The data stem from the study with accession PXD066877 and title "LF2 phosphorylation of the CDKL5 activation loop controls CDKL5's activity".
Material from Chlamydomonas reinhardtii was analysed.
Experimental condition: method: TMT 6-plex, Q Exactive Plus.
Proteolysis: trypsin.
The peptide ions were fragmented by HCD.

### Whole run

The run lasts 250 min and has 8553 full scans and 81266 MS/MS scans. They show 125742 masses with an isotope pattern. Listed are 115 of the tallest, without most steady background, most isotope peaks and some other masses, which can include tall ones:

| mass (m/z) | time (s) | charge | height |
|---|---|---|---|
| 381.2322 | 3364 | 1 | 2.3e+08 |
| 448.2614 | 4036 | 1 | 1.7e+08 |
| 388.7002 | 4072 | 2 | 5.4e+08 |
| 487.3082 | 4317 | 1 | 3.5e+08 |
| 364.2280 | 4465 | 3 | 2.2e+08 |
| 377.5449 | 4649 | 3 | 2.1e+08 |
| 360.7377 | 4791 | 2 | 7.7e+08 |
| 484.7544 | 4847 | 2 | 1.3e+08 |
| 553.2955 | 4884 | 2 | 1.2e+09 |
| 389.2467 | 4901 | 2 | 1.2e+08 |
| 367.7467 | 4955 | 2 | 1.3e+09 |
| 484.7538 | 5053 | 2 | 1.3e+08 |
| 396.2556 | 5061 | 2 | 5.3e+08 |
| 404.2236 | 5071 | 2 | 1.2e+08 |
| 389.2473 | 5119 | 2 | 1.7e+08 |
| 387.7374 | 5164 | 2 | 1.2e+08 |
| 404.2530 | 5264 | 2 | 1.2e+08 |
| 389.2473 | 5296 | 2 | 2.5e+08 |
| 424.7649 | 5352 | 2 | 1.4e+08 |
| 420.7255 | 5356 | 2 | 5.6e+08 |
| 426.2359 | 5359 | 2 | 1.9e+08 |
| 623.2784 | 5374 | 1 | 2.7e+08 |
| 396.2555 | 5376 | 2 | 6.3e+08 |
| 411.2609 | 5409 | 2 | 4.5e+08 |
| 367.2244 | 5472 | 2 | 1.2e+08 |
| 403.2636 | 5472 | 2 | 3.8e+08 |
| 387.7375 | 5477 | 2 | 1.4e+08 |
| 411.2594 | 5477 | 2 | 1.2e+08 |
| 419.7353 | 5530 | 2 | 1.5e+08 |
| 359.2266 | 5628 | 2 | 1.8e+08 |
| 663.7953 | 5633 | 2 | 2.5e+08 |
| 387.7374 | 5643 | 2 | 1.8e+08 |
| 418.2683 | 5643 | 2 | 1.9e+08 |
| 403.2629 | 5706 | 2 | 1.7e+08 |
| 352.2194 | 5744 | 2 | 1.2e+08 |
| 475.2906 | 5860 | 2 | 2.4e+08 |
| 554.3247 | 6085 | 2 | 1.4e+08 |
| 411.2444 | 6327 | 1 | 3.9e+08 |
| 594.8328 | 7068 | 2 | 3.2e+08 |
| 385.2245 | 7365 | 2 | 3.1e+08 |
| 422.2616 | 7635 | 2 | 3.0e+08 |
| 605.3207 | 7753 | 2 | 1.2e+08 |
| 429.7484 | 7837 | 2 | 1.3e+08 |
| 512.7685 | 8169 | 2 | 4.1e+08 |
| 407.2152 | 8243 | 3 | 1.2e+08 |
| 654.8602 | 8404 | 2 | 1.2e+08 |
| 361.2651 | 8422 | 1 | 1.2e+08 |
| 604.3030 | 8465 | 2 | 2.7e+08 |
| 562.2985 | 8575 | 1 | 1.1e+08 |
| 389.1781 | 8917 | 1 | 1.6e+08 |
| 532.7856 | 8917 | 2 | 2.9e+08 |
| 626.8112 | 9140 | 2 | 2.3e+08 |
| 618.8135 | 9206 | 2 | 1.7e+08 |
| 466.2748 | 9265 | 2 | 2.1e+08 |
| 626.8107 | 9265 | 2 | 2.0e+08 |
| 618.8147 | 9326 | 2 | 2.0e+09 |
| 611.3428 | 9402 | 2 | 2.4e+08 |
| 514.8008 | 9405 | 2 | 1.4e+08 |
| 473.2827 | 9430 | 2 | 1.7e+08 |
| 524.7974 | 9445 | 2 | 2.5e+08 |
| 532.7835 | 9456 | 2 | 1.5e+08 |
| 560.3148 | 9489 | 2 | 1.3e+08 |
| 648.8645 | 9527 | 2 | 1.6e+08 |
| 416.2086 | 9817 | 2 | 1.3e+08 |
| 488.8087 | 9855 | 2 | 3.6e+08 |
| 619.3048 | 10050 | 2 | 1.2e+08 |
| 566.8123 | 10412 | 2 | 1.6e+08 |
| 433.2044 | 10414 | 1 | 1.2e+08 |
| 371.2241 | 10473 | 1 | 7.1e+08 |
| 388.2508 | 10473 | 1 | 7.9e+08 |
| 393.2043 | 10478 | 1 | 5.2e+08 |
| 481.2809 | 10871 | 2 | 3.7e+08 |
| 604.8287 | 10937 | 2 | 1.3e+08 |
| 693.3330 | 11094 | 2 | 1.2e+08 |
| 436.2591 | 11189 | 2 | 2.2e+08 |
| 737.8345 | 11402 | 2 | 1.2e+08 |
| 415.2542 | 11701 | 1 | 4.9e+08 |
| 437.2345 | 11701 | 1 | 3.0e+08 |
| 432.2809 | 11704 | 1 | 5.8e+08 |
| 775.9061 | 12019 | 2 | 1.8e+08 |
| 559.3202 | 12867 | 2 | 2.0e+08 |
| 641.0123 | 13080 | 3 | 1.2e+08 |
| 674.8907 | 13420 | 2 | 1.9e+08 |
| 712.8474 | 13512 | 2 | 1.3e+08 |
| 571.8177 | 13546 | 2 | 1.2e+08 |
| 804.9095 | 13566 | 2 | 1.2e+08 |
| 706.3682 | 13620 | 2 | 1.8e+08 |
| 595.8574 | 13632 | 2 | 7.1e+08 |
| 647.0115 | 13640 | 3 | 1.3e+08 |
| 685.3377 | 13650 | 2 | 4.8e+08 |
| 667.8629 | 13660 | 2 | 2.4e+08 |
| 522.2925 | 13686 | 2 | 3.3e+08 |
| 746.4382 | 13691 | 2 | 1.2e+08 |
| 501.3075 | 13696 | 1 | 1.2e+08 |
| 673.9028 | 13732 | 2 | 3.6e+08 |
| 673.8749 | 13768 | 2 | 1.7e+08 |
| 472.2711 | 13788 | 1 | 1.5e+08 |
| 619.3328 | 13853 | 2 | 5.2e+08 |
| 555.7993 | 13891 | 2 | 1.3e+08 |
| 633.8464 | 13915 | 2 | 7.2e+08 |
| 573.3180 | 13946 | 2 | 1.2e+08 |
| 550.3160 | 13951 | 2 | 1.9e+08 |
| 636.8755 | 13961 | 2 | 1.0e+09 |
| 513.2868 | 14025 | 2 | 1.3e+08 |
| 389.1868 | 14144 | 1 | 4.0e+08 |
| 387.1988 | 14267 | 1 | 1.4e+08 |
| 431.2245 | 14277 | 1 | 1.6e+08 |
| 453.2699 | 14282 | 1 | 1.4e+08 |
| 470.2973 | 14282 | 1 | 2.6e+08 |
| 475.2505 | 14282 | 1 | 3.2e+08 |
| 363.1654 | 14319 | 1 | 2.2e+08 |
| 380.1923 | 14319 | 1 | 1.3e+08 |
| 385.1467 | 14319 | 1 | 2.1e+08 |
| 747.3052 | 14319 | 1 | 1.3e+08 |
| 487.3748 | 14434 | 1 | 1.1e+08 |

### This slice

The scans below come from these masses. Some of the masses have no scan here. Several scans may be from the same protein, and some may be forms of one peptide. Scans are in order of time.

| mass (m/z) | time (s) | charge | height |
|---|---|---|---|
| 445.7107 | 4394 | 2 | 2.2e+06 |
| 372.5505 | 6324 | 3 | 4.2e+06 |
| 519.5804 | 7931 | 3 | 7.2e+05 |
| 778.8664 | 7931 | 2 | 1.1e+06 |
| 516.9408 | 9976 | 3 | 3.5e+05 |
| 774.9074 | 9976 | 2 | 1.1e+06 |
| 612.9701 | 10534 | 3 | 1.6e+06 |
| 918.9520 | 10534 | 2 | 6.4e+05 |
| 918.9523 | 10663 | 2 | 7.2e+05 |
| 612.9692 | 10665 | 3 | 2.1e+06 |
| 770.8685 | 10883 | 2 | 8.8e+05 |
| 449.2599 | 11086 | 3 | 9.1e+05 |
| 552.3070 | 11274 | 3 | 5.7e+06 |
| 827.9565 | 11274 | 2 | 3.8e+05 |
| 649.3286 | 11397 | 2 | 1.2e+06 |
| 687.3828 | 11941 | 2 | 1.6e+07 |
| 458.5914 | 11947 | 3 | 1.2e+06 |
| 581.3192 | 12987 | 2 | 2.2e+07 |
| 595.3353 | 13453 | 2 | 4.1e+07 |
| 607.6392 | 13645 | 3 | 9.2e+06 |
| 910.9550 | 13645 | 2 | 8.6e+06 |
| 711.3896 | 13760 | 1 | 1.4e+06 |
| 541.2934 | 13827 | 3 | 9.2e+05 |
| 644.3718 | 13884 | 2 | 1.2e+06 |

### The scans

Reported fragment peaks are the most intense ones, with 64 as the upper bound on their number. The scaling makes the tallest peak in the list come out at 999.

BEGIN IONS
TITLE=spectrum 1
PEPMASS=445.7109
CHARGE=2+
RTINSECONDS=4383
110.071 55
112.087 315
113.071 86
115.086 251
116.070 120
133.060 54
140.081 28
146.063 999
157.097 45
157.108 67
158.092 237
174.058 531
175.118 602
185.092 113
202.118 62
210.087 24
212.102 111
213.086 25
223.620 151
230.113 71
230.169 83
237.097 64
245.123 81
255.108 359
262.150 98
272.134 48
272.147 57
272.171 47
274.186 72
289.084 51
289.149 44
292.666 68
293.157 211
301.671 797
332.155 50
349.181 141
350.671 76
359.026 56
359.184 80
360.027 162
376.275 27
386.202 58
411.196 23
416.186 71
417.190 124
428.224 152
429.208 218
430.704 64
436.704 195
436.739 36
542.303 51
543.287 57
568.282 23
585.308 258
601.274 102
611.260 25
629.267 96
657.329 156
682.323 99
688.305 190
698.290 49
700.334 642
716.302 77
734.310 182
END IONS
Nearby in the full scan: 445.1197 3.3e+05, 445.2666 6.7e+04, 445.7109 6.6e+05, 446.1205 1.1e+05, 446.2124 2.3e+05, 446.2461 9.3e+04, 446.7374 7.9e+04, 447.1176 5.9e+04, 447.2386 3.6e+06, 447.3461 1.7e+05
First choice: [Acetyl]-MDRPSSR 0.90
Fragment assignments:
175.118  y(1)
262.150  y(2)
349.181  y(3)
223.620  y(4)(2+)
301.671  y(5)(2+)
359.184  y(6)(2+)
174.058  b(1)
289.084  b(2)
629.267  b(5)
716.302  b(6)
157.108  y(1)-H2O
158.092  y(1)-NH3
245.123  y(2)-NH3
332.155  y(3)-NH3
428.224  y(4)-H2O
429.208  y(4)-NH3
585.308  y(5)-NH3
292.666  y(5)-H2O(2+)
293.157  y(5)-NH3(2+)
700.334  y(6)-NH3
350.671  y(6)-NH3(2+)
611.260  b(5)-H2O
698.290  b(6)-H2O
146.063  a(1)
417.190  a(3)
601.274  a(5)
688.305  a(6)
436.704  p-H2O(2+)
157.097  int. PS-CO
185.092  int. PS
272.134  int. DR
112.087  R-NH3 immonium

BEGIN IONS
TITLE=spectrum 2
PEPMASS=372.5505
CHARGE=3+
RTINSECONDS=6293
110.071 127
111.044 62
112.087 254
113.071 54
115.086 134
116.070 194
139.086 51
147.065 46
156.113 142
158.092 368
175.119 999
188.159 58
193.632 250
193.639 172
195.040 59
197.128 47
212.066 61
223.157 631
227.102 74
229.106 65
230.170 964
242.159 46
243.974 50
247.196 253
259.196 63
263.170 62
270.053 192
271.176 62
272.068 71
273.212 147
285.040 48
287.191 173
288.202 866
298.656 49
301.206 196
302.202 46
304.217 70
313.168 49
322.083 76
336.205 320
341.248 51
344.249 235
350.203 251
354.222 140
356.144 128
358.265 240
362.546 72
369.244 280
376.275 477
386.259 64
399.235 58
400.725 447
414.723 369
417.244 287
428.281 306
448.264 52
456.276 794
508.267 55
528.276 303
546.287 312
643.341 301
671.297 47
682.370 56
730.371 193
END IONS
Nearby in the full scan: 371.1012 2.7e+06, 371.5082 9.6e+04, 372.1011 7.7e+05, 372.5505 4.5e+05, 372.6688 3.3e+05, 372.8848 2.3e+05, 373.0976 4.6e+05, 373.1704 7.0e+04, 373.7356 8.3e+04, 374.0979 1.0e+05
First choice: [TMT6plex]-RSPEELR 0.99
Fragment assignments:
175.119  y(1)
288.202  y(2)
417.244  y(3)
546.287  y(4)
643.341  y(5)
730.371  y(6)
193.639  b(1)(2+)
350.203  b(4)(2+)
414.723  b(5)(2+)
158.092  y(1)-NH3
271.176  y(2)-NH3
399.235  y(3)-H2O
528.276  y(4)-H2O
313.168  y(5)-H2O(2+)
456.276  b(2)-NH3
682.370  b(4)-NH3
227.102  int. PE
356.144  int. PEE
112.087  R-NH3 immonium
230.170  whole tag

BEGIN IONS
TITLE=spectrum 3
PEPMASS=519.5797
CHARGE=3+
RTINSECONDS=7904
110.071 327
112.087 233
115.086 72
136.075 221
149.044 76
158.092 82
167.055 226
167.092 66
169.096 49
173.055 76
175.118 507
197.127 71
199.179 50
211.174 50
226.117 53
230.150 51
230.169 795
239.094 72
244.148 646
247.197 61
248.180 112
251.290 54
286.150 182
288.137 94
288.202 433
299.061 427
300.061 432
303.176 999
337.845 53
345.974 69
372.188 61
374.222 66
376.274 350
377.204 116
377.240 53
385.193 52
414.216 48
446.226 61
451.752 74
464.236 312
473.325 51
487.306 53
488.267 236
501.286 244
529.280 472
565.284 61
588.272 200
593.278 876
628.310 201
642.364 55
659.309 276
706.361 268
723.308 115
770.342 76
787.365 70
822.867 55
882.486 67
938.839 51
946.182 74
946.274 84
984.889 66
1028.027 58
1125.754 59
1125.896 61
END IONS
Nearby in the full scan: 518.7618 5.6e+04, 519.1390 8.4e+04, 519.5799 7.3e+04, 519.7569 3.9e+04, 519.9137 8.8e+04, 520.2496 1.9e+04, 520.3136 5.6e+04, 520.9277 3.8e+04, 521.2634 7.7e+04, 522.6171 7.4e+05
First choice: [TMT6plex]-M[Oxidation]SEIQASM[Oxidation]DQR 0.99
Fragment assignments:
175.118  y(1)
303.176  y(2)
723.308  y(6)
377.204  b(1)
464.236  b(2)
593.278  b(3)
706.361  b(4)
158.092  y(1)-NH3
286.150  y(2)-NH3
588.272  y(5)-CH4SO
659.309  y(6)-CH4SO
787.365  y(7)-CH4SO
446.226  b(2)-H2O
529.280  b(3)-CH4SO
642.364  b(4)-CH4SO
565.284  a(3)
112.087  R-NH3 immonium
230.169  whole tag

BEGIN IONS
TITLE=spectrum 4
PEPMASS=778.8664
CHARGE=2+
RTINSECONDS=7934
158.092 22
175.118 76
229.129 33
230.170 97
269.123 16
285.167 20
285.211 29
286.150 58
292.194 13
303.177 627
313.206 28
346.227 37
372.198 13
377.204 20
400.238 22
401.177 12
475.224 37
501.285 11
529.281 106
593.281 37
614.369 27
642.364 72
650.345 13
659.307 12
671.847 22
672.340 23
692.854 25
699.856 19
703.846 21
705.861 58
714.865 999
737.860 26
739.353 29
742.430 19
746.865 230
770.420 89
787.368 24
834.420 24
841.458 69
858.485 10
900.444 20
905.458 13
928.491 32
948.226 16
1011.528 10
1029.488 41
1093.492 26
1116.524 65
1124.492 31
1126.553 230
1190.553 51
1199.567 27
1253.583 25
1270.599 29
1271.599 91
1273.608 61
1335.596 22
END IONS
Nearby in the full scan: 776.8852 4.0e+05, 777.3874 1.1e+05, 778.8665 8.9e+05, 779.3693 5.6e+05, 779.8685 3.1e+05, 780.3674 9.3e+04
Same neutral mass as scan 3, in a different charge state. The peaks in common include scan 3's b(1), b(3), y(1) and y(2).
First choice: [TMT6plex]-M[Oxidation]SEIQASM[Oxidation]DQR 0.99
Fragment assignments:
175.118  y(1)
303.177  y(2)
1093.492  y(9)
377.204  b(1)
593.281  b(3)
834.420  b(5)
905.458  b(6)
158.092  y(1)-NH3
285.167  y(2)-H2O
286.150  y(2)-NH3
401.177  y(3)-NH3
659.307  y(6)-CH4SO
787.368  y(7)-CH4SO
900.444  y(8)-CH4SO
1029.488  y(9)-CH4SO
1116.524  y(10)-CH4SO
400.238  b(2)-CH4SO
529.281  b(3)-CH4SO
642.364  b(4)-CH4SO
770.420  b(5)-CH4SO
841.458  b(6)-CH4SO
928.491  b(7)-CH4SO
1190.553  b(9)-CH4SO
746.865  p-CH4SO(2+)
230.170  whole tag

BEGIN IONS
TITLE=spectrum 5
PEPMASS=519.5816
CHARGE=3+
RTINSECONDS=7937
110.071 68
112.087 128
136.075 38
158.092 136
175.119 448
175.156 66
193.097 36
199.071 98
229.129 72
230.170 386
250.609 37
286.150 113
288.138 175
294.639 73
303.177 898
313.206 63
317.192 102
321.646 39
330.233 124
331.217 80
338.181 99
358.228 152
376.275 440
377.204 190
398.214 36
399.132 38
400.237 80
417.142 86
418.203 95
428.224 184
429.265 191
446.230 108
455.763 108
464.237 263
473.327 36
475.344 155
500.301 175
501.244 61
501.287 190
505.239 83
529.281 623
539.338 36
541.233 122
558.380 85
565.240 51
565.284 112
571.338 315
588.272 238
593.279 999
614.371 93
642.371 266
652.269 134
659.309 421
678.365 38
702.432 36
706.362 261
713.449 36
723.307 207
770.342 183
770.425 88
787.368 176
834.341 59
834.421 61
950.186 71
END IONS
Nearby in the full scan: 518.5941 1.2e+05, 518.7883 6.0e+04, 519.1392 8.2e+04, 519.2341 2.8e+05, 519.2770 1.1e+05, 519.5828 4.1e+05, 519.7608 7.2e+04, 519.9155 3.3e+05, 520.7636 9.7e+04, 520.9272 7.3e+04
The same neutral mass as scan 4, at another charge and at about the same time. Recurring here: that scan's b(1), b(3), b(5), y(1) and y(2).
First choice: [TMT6plex]-M[Oxidation]SEIQASM[Oxidation]DQR 0.99
Fragment assignments:
175.119  y(1)
303.177  y(2)
418.203  y(3)
565.240  y(4)
652.269  y(5)
723.307  y(6)
377.204  b(1)
464.237  b(2)
593.279  b(3)
706.362  b(4)
834.421  b(5)
158.092  y(1)-NH3
286.150  y(2)-NH3
501.244  y(4)-CH4SO
588.272  y(5)-CH4SO
659.309  y(6)-CH4SO
787.368  y(7)-CH4SO
834.341  y(7)-NH3
400.237  b(2)-CH4SO
446.230  b(2)-H2O
529.281  b(3)-CH4SO
770.425  b(5)-CH4SO
565.284  a(3)
678.365  a(4)
112.087  R-NH3 immonium
230.170  whole tag

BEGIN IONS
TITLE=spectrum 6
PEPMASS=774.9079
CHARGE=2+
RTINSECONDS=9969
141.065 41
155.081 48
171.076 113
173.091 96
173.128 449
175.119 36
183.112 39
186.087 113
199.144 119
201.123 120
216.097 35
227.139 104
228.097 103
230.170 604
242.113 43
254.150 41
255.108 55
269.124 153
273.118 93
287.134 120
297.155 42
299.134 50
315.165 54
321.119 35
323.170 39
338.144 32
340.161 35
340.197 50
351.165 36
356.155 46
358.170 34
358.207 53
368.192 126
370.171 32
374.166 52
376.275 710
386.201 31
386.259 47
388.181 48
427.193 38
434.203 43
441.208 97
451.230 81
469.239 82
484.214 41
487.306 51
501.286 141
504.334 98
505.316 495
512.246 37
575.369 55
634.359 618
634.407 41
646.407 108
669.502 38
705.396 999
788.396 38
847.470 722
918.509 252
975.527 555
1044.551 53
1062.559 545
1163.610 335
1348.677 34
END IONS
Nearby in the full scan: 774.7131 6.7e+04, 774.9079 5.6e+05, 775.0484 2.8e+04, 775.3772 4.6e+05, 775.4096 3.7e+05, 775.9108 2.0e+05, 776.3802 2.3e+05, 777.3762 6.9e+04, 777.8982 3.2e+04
First choice: SLGGATSGAAAAEEK[TMT6plex] 0.99
Fragment assignments:
376.275  y(1)
505.316  y(2)
634.359  y(3)
705.396  y(4)
847.470  y(6)
918.509  y(7)
975.527  y(8)
1062.559  y(9)
1163.610  y(10)
1348.677  y(13)
201.123  b(2)
315.165  b(4)
386.201  b(5)
487.306  y(2)-H2O
1044.551  y(9)-H2O
183.112  b(2)-H2O
297.155  b(4)-H2O
368.192  b(5)-H2O
469.239  b(6)-H2O
173.128  a(2)
358.207  a(5)
155.081  int. AT-H2O
173.091  int. AT
186.087  int. GGA
216.097  int. SGA
287.134  int. GGAT
230.170  whole tag

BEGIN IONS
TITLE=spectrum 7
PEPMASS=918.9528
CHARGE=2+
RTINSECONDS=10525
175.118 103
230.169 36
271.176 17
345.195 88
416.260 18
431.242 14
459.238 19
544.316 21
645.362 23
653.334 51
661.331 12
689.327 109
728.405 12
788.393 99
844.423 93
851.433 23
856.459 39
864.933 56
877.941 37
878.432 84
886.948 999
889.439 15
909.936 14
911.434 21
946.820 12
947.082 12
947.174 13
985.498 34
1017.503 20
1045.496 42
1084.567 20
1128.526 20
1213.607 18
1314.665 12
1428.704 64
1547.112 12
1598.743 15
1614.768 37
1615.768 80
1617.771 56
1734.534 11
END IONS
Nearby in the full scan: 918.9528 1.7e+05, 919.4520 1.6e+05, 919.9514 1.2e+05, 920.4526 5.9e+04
First choice: [TMT6plex]-DNTEVEQM[Oxidation]TQQIR 0.99
Fragment assignments:
175.118  y(1)
416.260  y(3)
544.316  y(4)
645.362  y(5)
345.195  b(1)
459.238  b(2)
689.327  b(4)
788.393  b(5)
1045.496  b(7)
271.176  y(2)-NH3
728.405  y(6)-CH4SO
856.459  y(7)-CH4SO
985.498  y(8)-CH4SO
1084.567  y(9)-CH4SO
1213.607  y(10)-CH4SO
1314.665  y(11)-CH4SO
1428.704  y(12)-CH4SO
1128.526  b(8)-CH4SO
431.242  a(2)
661.331  a(4)
1017.503  a(7)
886.948  p-CH4SO(2+)
909.936  p-H2O(2+)
230.169  whole tag

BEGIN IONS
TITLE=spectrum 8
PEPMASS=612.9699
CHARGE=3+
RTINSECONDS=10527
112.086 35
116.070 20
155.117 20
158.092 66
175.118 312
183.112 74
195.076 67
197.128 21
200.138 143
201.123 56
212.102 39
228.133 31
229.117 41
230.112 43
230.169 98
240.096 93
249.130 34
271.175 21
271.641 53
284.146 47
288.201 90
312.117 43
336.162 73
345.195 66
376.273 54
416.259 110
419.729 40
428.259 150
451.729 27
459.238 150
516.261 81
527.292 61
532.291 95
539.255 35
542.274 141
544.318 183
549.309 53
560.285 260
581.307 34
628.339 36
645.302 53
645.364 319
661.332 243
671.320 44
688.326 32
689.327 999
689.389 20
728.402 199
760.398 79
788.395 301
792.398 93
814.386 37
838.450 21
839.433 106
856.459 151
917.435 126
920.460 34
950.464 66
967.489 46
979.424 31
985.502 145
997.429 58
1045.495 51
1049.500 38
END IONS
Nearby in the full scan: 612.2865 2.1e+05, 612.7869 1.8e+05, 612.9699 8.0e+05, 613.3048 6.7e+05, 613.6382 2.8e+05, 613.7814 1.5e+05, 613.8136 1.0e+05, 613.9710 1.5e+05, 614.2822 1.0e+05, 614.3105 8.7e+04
Same neutral mass as scan 7, at another charge and at about the same time. The peaks in common include scan 7's b(2), b(4), b(5), b(7), y(1), y(3), y(4) and y(5).
First choice: [TMT6plex]-DNTEVEQM[Oxidation]TQQIR 0.99
Fragment assignments:
175.118  y(1)
288.201  y(2)
416.259  y(3)
544.318  y(4)
645.364  y(5)
792.398  y(6)
920.460  y(7)
1049.500  y(8)
345.195  b(1)
459.238  b(2)
560.285  b(3)
689.327  b(4)
788.395  b(5)
917.435  b(6)
1045.495  b(7)
158.092  y(1)-NH3
271.175  y(2)-NH3
527.292  y(4)-NH3
628.339  y(5)-NH3
728.402  y(6)-CH4SO
856.459  y(7)-CH4SO
451.729  y(7)-H2O(2+)
985.502  y(8)-CH4SO
542.274  b(3)-H2O
671.320  b(4)-H2O
532.291  a(3)
661.332  a(4)
760.398  a(5)
201.123  int. EV-CO
212.102  int. TQ-H2O
229.117  int. EV
230.112  int. TQ
112.086  R-NH3 immonium
230.169  whole tag

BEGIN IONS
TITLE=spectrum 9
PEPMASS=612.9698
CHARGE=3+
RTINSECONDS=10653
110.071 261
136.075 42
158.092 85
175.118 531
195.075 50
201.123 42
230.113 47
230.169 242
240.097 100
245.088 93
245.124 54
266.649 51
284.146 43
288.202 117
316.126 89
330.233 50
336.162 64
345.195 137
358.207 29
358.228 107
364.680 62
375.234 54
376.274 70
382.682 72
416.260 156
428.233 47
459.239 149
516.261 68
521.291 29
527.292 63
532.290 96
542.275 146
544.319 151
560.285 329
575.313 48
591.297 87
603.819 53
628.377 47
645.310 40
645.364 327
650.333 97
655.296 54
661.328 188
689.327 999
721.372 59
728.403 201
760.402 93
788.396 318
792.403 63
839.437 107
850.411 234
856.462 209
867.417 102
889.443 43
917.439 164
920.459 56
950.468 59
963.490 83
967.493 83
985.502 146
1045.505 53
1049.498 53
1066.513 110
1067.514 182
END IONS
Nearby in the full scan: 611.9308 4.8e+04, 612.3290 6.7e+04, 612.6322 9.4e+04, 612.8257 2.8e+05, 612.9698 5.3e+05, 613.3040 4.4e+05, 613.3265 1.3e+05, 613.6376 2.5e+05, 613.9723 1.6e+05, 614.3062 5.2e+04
The same precursor as scan 8, but 2 min later. Recurring here: that scan's y(1), y(2), y(3), y(4), y(5), y(6), y(7) and y(8).
First choice: [TMT6plex]-DNTEVEQM[Oxidation]TQQIR 0.99
Fragment assignments:
175.118  y(1)
288.202  y(2)
416.260  y(3)
544.319  y(4)
645.364  y(5)
792.403  y(6)
920.459  y(7)
1049.498  y(8)
345.195  b(1)
459.239  b(2)
560.285  b(3)
689.327  b(4)
788.396  b(5)
917.439  b(6)
1045.505  b(7)
158.092  y(1)-NH3
527.292  y(4)-NH3
728.403  y(6)-CH4SO
856.462  y(7)-CH4SO
985.502  y(8)-CH4SO
542.275  b(3)-H2O
532.290  a(3)
661.328  a(4)
760.402  a(5)
889.443  a(6)
230.113  int. TQ
230.169  whole tag

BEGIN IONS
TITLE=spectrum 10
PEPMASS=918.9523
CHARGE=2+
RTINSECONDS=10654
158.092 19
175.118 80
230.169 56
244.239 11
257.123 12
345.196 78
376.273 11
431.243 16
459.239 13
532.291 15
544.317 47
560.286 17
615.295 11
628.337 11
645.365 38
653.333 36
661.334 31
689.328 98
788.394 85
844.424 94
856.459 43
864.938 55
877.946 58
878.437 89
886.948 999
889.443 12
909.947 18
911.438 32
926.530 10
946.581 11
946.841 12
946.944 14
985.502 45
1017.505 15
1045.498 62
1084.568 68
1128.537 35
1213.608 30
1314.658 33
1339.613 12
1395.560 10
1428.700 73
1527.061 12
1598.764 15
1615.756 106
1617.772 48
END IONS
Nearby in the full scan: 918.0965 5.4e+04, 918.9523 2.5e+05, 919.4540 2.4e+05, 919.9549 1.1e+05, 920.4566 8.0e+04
The same precursor as scan 7, but 2 min later. Recurring here: scan 7's b(1), b(2), b(4), b(5), b(7), y(1), y(4) and y(5).
First choice: [TMT6plex]-DNTEVEQM[Oxidation]TQQIR 0.99
Fragment assignments:
175.118  y(1)
544.317  y(4)
645.365  y(5)
345.196  b(1)
459.239  b(2)
560.286  b(3)
689.328  b(4)
788.394  b(5)
1045.498  b(7)
158.092  y(1)-NH3
628.337  y(5)-NH3
856.459  y(7)-CH4SO
985.502  y(8)-CH4SO
1084.568  y(9)-CH4SO
1213.608  y(10)-CH4SO
1314.658  y(11)-CH4SO
1428.700  y(12)-CH4SO
1128.537  b(8)-CH4SO
431.243  a(2)
532.291  a(3)
661.334  a(4)
1017.505  a(7)
886.948  p-CH4SO(2+)
909.947  p-H2O(2+)
230.169  whole tag

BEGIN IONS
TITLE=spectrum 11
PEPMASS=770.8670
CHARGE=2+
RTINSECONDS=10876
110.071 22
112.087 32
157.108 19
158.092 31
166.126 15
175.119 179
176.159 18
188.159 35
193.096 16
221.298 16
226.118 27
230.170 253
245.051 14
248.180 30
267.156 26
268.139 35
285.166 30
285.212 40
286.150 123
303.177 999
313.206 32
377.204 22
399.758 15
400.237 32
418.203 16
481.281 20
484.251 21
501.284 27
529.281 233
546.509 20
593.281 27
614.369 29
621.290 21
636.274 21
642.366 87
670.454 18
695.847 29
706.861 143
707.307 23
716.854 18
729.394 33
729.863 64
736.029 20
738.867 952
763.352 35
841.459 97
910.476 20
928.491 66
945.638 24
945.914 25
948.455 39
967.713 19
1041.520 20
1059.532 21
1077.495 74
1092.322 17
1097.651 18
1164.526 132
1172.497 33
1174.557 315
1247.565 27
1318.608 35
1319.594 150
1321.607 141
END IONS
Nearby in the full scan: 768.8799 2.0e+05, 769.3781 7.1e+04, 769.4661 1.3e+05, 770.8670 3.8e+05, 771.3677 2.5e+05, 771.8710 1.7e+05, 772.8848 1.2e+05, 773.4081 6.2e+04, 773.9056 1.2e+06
Compared with scan 3, the neutral mass is about 16.00 Da lighter. Recurring here: that scan's b(1), b(3), y(1) and y(2). Shifted by that mass: scan 3's y(6) to 707.307.
First choice: [TMT6plex]-M[Oxidation]SEIQASMDQR 0.99
Fragment assignments:
175.119  y(1)
303.177  y(2)
418.203  y(3)
636.274  y(5)
707.307  y(6)
948.455  y(8)
1077.495  y(9)
1164.526  y(10)
377.204  b(1)
593.281  b(3)
157.108  y(1)-H2O
158.092  y(1)-NH3
285.166  y(2)-H2O
286.150  y(2)-NH3
400.237  b(2)-CH4SO
529.281  b(3)-CH4SO
642.366  b(4)-CH4SO
841.459  b(6)-CH4SO
928.491  b(7)-CH4SO
1059.532  b(8)-CH4SO
1174.557  b(9)-CH4SO
738.867  p-CH4SO(2+)
112.087  R-NH3 immonium
230.170  whole tag

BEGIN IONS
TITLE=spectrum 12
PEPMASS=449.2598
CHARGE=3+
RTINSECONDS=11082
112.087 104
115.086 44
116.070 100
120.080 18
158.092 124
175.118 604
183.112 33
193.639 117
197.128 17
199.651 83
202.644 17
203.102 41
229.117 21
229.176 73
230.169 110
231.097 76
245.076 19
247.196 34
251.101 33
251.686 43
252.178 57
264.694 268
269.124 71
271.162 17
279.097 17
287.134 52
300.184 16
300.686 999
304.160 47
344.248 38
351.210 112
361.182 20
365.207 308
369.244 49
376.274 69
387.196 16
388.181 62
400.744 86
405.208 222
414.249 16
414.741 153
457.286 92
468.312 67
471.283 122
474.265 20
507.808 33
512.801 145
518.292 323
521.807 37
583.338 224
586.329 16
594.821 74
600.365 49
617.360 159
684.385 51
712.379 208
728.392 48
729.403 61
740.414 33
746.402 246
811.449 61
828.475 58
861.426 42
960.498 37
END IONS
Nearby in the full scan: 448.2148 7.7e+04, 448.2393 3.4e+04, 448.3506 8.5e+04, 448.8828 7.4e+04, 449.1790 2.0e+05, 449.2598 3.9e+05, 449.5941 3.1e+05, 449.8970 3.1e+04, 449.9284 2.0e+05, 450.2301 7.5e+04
First choice: [TMT6plex]-RVDEVLTER 0.99
Fragment assignments:
175.118  y(1)
304.160  y(2)
405.208  y(3)
518.292  y(4)
617.360  y(5)
746.402  y(6)
861.426  y(7)
960.498  y(8)
193.639  b(1)(2+)
600.365  b(3)
300.686  b(3)(2+)
729.403  b(4)
365.207  b(4)(2+)
828.475  b(5)
414.741  b(5)(2+)
471.283  b(6)(2+)
521.807  b(7)(2+)
586.329  b(8)(2+)
158.092  y(1)-NH3
287.134  y(2)-NH3
387.196  y(3)-H2O
388.181  y(3)-NH3
728.392  y(6)-H2O
468.312  b(2)-NH3
583.338  b(3)-NH3
712.379  b(4)-NH3
811.449  b(5)-NH3
512.801  b(7)-H2O(2+)
203.102  int. TE-CO
229.117  int. EV
231.097  int. TE
245.076  int. DE
112.087  R-NH3 immonium
230.169  whole tag

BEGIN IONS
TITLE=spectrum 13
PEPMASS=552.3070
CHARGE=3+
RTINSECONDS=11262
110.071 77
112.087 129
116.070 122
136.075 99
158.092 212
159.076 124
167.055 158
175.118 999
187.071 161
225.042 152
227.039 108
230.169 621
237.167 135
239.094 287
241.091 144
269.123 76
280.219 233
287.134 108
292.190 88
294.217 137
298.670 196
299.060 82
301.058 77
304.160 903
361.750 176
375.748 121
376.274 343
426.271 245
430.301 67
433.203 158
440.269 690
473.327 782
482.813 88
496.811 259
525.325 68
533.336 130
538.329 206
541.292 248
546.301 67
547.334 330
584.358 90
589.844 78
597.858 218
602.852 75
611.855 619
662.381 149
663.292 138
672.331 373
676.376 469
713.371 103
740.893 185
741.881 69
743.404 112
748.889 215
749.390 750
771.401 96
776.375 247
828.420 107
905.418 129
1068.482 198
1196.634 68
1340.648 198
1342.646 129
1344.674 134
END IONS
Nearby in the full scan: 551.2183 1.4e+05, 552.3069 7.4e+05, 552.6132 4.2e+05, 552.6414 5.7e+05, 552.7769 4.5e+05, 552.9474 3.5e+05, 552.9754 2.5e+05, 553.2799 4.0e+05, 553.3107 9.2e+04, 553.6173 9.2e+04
First choice: [TMT6plex]-K[TMT6plex]YELTEEER 0.99
Fragment assignments:
175.118  y(1)
304.160  y(2)
433.203  y(3)
663.292  y(5)
776.375  y(6)
905.418  y(7)
1068.482  y(8)
294.217  b(1)(2+)
375.748  b(2)(2+)
440.269  b(3)(2+)
496.811  b(4)(2+)
547.334  b(5)(2+)
611.855  b(6)(2+)
676.376  b(7)(2+)
740.893  b(8)(2+)
158.092  y(1)-NH3
287.134  y(2)-NH3
538.329  b(5)-H2O(2+)
602.852  b(6)-H2O(2+)
546.301  p-H2O(3+)
112.087  R-NH3 immonium
136.075  Y immonium
230.169  whole tag

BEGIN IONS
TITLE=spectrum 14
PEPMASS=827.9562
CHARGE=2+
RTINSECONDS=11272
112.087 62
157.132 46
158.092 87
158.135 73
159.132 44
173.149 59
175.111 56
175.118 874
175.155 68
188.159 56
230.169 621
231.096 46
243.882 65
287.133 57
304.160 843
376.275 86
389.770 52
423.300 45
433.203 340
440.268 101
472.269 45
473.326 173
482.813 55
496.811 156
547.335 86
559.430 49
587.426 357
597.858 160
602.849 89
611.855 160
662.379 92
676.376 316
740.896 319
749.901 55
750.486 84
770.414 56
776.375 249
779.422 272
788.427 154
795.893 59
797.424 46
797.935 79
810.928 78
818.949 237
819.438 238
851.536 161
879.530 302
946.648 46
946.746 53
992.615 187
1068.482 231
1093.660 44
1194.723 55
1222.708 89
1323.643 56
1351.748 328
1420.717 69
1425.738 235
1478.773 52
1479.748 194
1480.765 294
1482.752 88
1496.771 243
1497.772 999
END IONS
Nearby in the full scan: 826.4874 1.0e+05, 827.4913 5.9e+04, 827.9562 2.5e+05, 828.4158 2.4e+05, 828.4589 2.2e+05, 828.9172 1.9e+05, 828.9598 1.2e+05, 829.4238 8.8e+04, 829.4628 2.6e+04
The same neutral mass as scan 13, at another charge and at about the same time. Recurring here: that scan's b(6)(2+), b(7)(2+), b(8)(2+), y(1), y(2), y(3), y(6) and y(8).
First choice: [TMT6plex]-K[TMT6plex]YELTEEER 0.99
Fragment assignments:
175.118  y(1)
304.160  y(2)
433.203  y(3)
776.375  y(6)
1068.482  y(8)
587.426  b(1)
750.486  b(2)
879.530  b(3)
992.615  b(4)
496.811  b(4)(2+)
1093.660  b(5)
547.335  b(5)(2+)
1222.708  b(6)
611.855  b(6)(2+)
1351.748  b(7)
676.376  b(7)(2+)
740.896  b(8)(2+)
158.092  y(1)-NH3
287.133  y(2)-NH3
602.849  b(6)-H2O(2+)
559.430  a(1)
851.536  a(3)
818.949  p-H2O(2+)
819.438  p-NH3(2+)
231.096  int. TE
112.087  R-NH3 immonium
230.169  whole tag

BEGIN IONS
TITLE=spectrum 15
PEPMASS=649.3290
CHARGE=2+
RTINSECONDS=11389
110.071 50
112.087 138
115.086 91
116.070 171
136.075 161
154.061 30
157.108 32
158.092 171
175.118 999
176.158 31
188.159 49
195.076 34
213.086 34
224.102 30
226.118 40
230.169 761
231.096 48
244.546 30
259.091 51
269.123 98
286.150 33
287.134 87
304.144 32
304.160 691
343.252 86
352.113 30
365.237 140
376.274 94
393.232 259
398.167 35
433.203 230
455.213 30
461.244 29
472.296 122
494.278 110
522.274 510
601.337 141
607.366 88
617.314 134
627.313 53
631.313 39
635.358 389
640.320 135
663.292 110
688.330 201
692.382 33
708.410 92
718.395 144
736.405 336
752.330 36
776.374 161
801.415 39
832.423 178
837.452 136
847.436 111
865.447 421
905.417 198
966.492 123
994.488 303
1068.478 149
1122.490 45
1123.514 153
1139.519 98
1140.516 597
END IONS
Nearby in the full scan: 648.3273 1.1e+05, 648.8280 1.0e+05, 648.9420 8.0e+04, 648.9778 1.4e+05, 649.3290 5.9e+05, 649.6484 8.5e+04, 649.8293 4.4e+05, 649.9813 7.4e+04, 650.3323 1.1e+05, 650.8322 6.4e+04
Compared with scan 14, the neutral mass is about 357.25 Da lighter. The peaks in common include that scan's y(1), y(2), y(3) and y(6). Shifted by that mass: that scan's b(2) to 393.232 (b(1) here), b(3) to 522.274 (b(2) here), b(4) to 635.358 (b(3) here), b(5) to 736.405 (b(4) here), b(6) to 865.447 (b(5) here).
First choice: [TMT6plex]-YELTEEER 0.99
Fragment assignments:
175.118  y(1)
304.160  y(2)
433.203  y(3)
663.292  y(5)
776.374  y(6)
905.417  y(7)
393.232  b(1)
522.274  b(2)
635.358  b(3)
736.405  b(4)
865.447  b(5)
994.488  b(6)
157.108  y(1)-H2O
158.092  y(1)-NH3
286.150  y(2)-H2O
287.134  y(2)-NH3
718.395  b(4)-H2O
847.436  b(5)-H2O
365.237  a(1)
494.278  a(2)
607.366  a(3)
708.410  a(4)
837.452  a(5)
966.492  a(6)
640.320  p-H2O(2+)
213.086  int. TE-H2O
231.096  int. TE
259.091  int. EE
112.087  R-NH3 immonium
136.075  Y immonium
230.169  whole tag

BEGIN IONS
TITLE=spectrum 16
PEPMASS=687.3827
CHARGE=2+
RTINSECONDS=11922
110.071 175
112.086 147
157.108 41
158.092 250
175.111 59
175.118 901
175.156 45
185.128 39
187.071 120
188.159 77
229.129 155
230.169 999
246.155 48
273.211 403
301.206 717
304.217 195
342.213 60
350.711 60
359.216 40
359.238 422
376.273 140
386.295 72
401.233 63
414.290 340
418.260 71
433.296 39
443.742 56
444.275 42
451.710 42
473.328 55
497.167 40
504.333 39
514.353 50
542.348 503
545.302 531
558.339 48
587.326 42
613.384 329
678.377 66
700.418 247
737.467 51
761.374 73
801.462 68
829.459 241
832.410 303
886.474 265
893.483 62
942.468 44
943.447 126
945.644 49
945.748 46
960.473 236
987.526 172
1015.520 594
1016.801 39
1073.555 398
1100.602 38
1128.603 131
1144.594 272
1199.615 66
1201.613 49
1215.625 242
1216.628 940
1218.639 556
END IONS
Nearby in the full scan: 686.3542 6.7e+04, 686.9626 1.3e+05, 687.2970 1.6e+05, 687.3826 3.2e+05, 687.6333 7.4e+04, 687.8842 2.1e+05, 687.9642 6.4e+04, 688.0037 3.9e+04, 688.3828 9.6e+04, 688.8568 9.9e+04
First choice: [TMT6plex]-ALQASEGELAR 0.99
Fragment assignments:
175.118  y(1)
246.155  y(2)
359.238  y(3)
545.302  y(5)
761.374  y(7)
832.410  y(8)
960.473  y(9)
1073.555  y(10)
301.206  b(1)
414.290  b(2)
542.348  b(3)
613.384  b(4)
700.418  b(5)
829.459  b(6)
886.474  b(7)
1015.520  b(8)
1128.603  b(9)
157.108  y(1)-H2O
158.092  y(1)-NH3
229.129  y(2)-NH3
342.213  y(3)-NH3
942.468  y(9)-H2O
943.447  y(9)-NH3
273.211  a(1)
386.295  a(2)
514.353  a(3)
801.462  a(6)
987.526  a(8)
1100.602  a(9)
678.377  p-H2O(2+)
185.128  int. LA
187.071  int. EG
112.086  R-NH3 immonium
230.169  whole tag

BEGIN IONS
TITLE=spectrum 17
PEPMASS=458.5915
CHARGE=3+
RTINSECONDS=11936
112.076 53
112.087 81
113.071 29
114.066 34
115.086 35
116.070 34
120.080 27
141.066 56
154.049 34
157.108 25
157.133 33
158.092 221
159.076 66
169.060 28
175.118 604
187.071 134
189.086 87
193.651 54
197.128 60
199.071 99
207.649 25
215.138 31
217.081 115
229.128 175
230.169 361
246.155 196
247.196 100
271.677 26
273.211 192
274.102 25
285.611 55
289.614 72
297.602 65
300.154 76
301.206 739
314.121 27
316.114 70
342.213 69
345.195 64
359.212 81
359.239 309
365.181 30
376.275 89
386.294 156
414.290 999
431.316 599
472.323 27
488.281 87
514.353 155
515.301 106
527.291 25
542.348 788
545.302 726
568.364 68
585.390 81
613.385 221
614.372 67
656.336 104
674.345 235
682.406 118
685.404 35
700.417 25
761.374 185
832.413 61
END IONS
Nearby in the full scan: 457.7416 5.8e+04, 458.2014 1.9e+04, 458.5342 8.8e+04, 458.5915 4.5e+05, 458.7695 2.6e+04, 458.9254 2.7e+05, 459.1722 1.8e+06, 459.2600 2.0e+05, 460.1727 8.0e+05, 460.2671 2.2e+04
The same neutral mass as scan 16, at another charge and at about the same time. The peaks in common include that scan's b(4), b(5), y(1), y(2), y(3), y(5), y(7) and y(8).
First choice: [TMT6plex]-ALQASEGELAR 0.99
Fragment assignments:
175.118  y(1)
246.155  y(2)
359.239  y(3)
488.281  y(4)
545.302  y(5)
674.345  y(6)
761.374  y(7)
832.413  y(8)
301.206  b(1)
414.290  b(2)
542.348  b(3)
613.385  b(4)
700.417  b(5)
157.108  y(1)-H2O
158.092  y(1)-NH3
229.128  y(2)-NH3
342.213  y(3)-NH3
527.291  y(5)-H2O
656.336  y(6)-H2O
682.406  b(5)-H2O
273.211  a(1)
386.294  a(2)
514.353  a(3)
585.390  a(4)
141.066  int. AS-H2O
159.076  int. AS
169.060  int. EG-H2O
187.071  int. EG
189.086  int. SE-CO
199.071  int. SE-H2O
217.081  int. SE
274.102  int. SEG
300.154  int. GEL
316.114  int. EGE
112.087  R-NH3 immonium
230.169  whole tag

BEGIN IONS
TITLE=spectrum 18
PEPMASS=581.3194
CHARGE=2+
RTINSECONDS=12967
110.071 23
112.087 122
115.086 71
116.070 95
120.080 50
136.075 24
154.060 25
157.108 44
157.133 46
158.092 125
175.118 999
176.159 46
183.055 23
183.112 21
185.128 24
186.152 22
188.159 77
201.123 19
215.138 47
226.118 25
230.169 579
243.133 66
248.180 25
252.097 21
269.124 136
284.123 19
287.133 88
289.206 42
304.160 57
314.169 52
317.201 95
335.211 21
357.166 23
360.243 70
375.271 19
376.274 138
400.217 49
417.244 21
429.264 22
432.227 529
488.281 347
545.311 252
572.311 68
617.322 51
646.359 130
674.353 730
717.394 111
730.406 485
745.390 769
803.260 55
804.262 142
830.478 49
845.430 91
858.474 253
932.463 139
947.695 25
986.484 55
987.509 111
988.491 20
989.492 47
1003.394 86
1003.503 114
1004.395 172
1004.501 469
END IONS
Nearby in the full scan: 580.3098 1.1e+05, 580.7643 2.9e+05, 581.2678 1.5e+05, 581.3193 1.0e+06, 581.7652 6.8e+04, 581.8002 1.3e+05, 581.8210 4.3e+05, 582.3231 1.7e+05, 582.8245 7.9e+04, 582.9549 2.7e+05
First choice: [TMT6plex]-SDLEALER 0.99
Fragment assignments:
175.118  y(1)
304.160  y(2)
417.244  y(3)
488.281  y(4)
617.322  y(5)
730.406  y(6)
845.430  y(7)
317.201  b(1)
432.227  b(2)
545.311  b(3)
674.353  b(4)
745.390  b(5)
858.474  b(6)
987.509  b(7)
157.108  y(1)-H2O
158.092  y(1)-NH3
287.133  y(2)-NH3
400.217  y(3)-NH3
289.206  a(1)
646.359  a(4)
717.394  a(5)
830.478  a(6)
572.311  p-H2O(2+)
157.133  int. AL-CO
185.128  int. AL
215.138  int. LE-CO
243.133  int. LE
314.169  int. LEA
112.087  R-NH3 immonium
230.169  whole tag

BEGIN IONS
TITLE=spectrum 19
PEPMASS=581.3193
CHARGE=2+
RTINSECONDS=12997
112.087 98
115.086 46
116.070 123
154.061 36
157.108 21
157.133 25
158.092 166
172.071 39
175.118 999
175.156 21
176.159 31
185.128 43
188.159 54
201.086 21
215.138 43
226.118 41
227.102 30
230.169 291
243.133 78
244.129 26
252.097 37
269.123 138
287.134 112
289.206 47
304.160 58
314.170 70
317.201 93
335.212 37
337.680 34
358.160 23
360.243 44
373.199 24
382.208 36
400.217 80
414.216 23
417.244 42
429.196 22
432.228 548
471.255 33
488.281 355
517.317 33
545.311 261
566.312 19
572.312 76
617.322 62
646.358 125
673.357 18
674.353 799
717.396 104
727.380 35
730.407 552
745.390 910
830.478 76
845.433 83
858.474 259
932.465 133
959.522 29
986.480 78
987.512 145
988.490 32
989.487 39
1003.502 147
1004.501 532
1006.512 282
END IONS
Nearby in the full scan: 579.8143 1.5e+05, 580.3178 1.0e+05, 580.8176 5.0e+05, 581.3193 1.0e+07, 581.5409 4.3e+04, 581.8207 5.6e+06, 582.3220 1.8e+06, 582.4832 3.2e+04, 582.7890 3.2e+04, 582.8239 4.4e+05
Same precursor as scan 18. Recurring here: scan 18's b(7), y(1), y(2), y(3), y(4), y(5), y(6) and y(7).
First choice: [TMT6plex]-SDLEALER 0.99
Fragment assignments:
175.118  y(1)
304.160  y(2)
417.244  y(3)
488.281  y(4)
617.322  y(5)
730.407  y(6)
845.433  y(7)
317.201  b(1)
432.228  b(2)
545.311  b(3)
674.353  b(4)
745.390  b(5)
858.474  b(6)
987.512  b(7)
157.108  y(1)-H2O
158.092  y(1)-NH3
287.134  y(2)-NH3
400.217  y(3)-NH3
471.255  y(4)-NH3
414.216  b(2)-H2O
727.380  b(5)-H2O
289.206  a(1)
517.317  a(3)
646.358  a(4)
717.396  a(5)
830.478  a(6)
959.522  a(7)
572.312  p-H2O(2+)
157.133  int. AL-CO
185.128  int. AL
201.086  int. EA
215.138  int. LE-CO
243.133  int. LE
314.170  int. LEA
358.160  int. DLE
429.196  int. DLEA
112.087  R-NH3 immonium
230.169  whole tag

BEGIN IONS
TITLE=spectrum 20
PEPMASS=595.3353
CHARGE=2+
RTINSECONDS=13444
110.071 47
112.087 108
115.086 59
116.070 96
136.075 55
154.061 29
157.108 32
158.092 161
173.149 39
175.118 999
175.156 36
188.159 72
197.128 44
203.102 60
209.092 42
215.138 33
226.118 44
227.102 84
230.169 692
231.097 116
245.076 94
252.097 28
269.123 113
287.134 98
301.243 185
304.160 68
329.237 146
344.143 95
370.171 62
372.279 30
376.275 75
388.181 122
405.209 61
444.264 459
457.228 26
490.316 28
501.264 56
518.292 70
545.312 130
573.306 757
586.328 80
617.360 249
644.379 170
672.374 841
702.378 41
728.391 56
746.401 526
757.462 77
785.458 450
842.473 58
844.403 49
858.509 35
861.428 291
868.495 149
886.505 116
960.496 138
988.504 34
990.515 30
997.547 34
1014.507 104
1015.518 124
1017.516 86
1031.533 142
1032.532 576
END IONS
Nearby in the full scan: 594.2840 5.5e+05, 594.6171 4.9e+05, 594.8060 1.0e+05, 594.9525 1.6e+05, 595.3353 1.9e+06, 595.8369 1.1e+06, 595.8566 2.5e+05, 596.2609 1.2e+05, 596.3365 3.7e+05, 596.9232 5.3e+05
Compared with scan 12, this peptide measures about 156.10 Da lighter. Recurring here: that scan's y(1), y(2), y(3), y(4), y(5), y(6) and y(7). Shifted by that mass: that scan's b(3) to 444.264 (b(2) here), b(4) to 573.306 (b(3) here), b(5) to 672.374 (b(4) here).
First choice: [TMT6plex]-VDEVLTER 0.99
Fragment assignments:
175.118  y(1)
304.160  y(2)
405.209  y(3)
518.292  y(4)
617.360  y(5)
746.401  y(6)
861.428  y(7)
329.237  b(1)
444.264  b(2)
573.306  b(3)
672.374  b(4)
785.458  b(5)
886.505  b(6)
157.108  y(1)-H2O
158.092  y(1)-NH3
287.134  y(2)-NH3
388.181  y(3)-NH3
501.264  y(4)-NH3
728.391  y(6)-H2O
844.403  y(7)-NH3
868.495  b(6)-H2O
301.243  a(1)
545.312  a(3)
644.379  a(4)
757.462  a(5)
858.509  a(6)
586.328  p-H2O(2+)
197.128  int. LT-H2O
203.102  int. TE-CO
215.138  int. LT
231.097  int. TE
245.076  int. DE
344.143  int. DEV
457.228  int. DEVL
112.087  R-NH3 immonium
230.169  whole tag

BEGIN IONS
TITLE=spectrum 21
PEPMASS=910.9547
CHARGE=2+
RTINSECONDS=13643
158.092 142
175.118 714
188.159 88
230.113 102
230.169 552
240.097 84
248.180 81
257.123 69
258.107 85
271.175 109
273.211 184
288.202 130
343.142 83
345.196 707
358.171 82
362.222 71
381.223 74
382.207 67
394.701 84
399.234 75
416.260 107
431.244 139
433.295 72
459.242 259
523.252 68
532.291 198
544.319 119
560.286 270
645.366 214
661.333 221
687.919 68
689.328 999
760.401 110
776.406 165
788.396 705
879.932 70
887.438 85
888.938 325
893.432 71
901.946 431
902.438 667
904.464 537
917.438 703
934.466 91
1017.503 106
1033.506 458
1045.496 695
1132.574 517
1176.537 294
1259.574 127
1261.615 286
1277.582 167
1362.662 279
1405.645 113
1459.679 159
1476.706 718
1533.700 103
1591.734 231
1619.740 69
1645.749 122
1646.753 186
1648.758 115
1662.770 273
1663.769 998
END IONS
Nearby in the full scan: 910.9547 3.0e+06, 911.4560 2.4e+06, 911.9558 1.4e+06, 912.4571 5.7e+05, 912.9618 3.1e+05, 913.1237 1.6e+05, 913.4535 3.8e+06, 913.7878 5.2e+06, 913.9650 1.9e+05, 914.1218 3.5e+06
Compared with scan 9, the neutral mass is about 15.99 Da lighter. Shared peaks include scan 9's b(5), b(6), b(7), y(1), y(2), y(3), y(4) and y(5). Shifted by that mass: that scan's y(6) to 776.406, y(7) to 904.464, y(8) to 1033.506.
First choice: [TMT6plex]-DNTEVEQMTQQIR 0.99
Fragment assignments:
175.118  y(1)
288.202  y(2)
416.260  y(3)
544.319  y(4)
645.366  y(5)
776.406  y(6)
904.464  y(7)
1033.506  y(8)
1132.574  y(9)
1261.615  y(10)
1362.662  y(11)
1476.706  y(12)
345.196  b(1)
459.242  b(2)
560.286  b(3)
689.328  b(4)
788.396  b(5)
917.438  b(6)
1045.496  b(7)
1176.537  b(8)
1277.582  b(9)
1405.645  b(10)
1533.700  b(11)
158.092  y(1)-NH3
271.175  y(2)-NH3
399.234  y(3)-NH3
887.438  y(7)-NH3
1459.679  y(12)-NH3
1259.574  b(9)-H2O
431.244  a(2)
532.291  a(3)
661.333  a(4)
760.401  a(5)
1017.503  a(7)
901.946  p-H2O(2+)
902.438  p-NH3(2+)
230.113  int. TQ
240.097  int. EQ-H2O
257.123  int. QQ
258.107  int. EQ
358.171  int. TQQ
230.169  whole tag

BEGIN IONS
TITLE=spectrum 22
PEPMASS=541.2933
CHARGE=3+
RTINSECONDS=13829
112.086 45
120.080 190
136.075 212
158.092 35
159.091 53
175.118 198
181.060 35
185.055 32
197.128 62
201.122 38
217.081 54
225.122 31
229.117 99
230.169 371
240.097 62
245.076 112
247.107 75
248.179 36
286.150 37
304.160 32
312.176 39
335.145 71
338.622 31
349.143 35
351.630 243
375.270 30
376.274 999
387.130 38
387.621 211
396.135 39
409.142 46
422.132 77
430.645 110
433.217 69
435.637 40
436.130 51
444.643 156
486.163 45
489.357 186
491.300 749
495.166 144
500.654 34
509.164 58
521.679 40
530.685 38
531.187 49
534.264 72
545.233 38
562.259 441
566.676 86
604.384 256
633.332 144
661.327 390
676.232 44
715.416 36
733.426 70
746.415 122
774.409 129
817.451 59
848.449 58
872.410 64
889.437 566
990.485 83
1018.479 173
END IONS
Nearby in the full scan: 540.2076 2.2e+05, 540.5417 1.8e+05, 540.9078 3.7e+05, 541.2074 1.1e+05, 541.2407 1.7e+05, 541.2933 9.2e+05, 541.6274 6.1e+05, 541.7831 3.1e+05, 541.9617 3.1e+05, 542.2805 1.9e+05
First choice: RFEEVLDELDK[TMT6plex] 0.99
Fragment assignments:
376.274  y(1)
491.300  y(2)
604.384  y(3)
733.426  y(4)
848.449  y(5)
433.217  b(3)
562.259  b(4)
661.327  b(5)
774.409  b(6)
889.437  b(7)
1018.479  b(8)
715.416  y(4)-H2O
545.233  b(4)-NH3
872.410  b(7)-NH3
534.264  a(4)
633.332  a(5)
746.415  a(6)
990.485  a(8)
201.122  int. EV-CO
217.081  int. DE-CO
229.117  int. EV
245.076  int. DE
112.086  R-NH3 immonium
120.080  F immonium
230.169  whole tag

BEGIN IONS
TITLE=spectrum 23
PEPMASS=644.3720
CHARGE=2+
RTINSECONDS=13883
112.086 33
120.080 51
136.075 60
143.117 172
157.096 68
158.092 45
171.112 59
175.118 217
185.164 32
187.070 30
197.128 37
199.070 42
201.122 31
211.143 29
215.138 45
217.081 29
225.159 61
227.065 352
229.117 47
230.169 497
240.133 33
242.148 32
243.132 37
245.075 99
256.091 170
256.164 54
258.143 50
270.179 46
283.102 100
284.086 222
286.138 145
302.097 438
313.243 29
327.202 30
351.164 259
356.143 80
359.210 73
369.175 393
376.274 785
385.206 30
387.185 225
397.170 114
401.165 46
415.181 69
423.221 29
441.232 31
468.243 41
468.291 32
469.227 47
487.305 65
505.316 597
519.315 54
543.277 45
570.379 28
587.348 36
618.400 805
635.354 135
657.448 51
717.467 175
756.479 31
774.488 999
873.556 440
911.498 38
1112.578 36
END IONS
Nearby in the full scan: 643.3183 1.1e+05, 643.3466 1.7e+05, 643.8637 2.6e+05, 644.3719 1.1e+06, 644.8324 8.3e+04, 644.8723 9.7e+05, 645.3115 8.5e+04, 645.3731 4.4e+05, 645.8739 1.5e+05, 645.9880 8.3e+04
First choice: EDGIVGVLEK[TMT6plex] 0.99
Fragment assignments:
376.274  y(1)
505.316  y(2)
618.400  y(3)
717.467  y(4)
774.488  y(5)
873.556  y(6)
245.075  b(2)
302.097  b(3)
415.181  b(4)
487.305  y(2)-H2O
756.479  y(5)-H2O
227.065  b(2)-H2O
284.086  b(3)-H2O
397.170  b(4)-H2O
217.081  a(2)
387.185  a(4)
143.117  int. GI-CO
157.096  int. VG
171.112  int. GI
215.138  int. LE-CO
243.132  int. LE
256.164  int. VGV
270.179  int. GIV
286.138  int. DGI
327.202  int. GIVG
385.206  int. DGIV
230.169  whole tag

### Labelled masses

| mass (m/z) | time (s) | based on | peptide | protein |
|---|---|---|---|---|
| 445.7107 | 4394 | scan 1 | [Acetyl]-MDRPSSR | IFT74 |
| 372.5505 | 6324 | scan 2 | [TMT6plex]-RSPEELR | IFT74 |
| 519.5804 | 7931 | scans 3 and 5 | [TMT6plex]-M[Oxidation]SEIQASM[Oxidation]DQR | IFT74 |
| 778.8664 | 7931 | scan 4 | [TMT6plex]-M[Oxidation]SEIQASM[Oxidation]DQR | IFT74 |
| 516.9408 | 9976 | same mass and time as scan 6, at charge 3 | SLGGATSGAAAAEEK[TMT6plex] | IFT74 |
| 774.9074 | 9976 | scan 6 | SLGGATSGAAAAEEK[TMT6plex] | IFT74 |
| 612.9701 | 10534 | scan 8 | [TMT6plex]-DNTEVEQM[Oxidation]TQQIR | IFT74 |
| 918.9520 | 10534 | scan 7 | [TMT6plex]-DNTEVEQM[Oxidation]TQQIR | IFT74 |
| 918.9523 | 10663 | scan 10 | [TMT6plex]-DNTEVEQM[Oxidation]TQQIR | IFT74 |
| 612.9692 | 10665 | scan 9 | [TMT6plex]-DNTEVEQM[Oxidation]TQQIR | IFT74 |
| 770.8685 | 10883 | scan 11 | [TMT6plex]-M[Oxidation]SEIQASMDQR | IFT74 |
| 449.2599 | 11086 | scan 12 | [TMT6plex]-RVDEVLTER | IFT74 |
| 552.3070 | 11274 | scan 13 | [TMT6plex]-K[TMT6plex]YELTEEER | IFT74 |
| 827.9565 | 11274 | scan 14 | [TMT6plex]-K[TMT6plex]YELTEEER | IFT74 |
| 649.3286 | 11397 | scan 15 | [TMT6plex]-YELTEEER | IFT74 |
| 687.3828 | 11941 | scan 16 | [TMT6plex]-ALQASEGELAR | IFT74 |
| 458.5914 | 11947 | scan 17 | [TMT6plex]-ALQASEGELAR | IFT74 |
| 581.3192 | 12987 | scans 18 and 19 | [TMT6plex]-SDLEALER | IFT74 |
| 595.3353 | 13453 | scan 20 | [TMT6plex]-VDEVLTER | IFT74 |
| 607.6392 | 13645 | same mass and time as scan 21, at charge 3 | [TMT6plex]-DNTEVEQMTQQIR | IFT74 |
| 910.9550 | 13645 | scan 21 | [TMT6plex]-DNTEVEQMTQQIR | IFT74 |
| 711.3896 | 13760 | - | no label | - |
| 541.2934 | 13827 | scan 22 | RFEEVLDELDK[TMT6plex] | IFT74 |
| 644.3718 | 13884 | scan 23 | EDGIVGVLEK[TMT6plex] | IFT74 |

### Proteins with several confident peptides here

- Scans 1, 2, 3, 4, 5, 6, 7, 8, 9, 10, 11, 12, 13, 14, 15, 16, 17, 18, 19, 20, 21, 22 and 23: 13 peptides of Intraflagellar transport protein 74 (IFT74, Q6RCE1). These scans cover residues 1-7, 159-166, 228-236, 250-260, 288-309, 330-338, 342-348, 358-370, 385-399 and 437-446 of its 641 residues.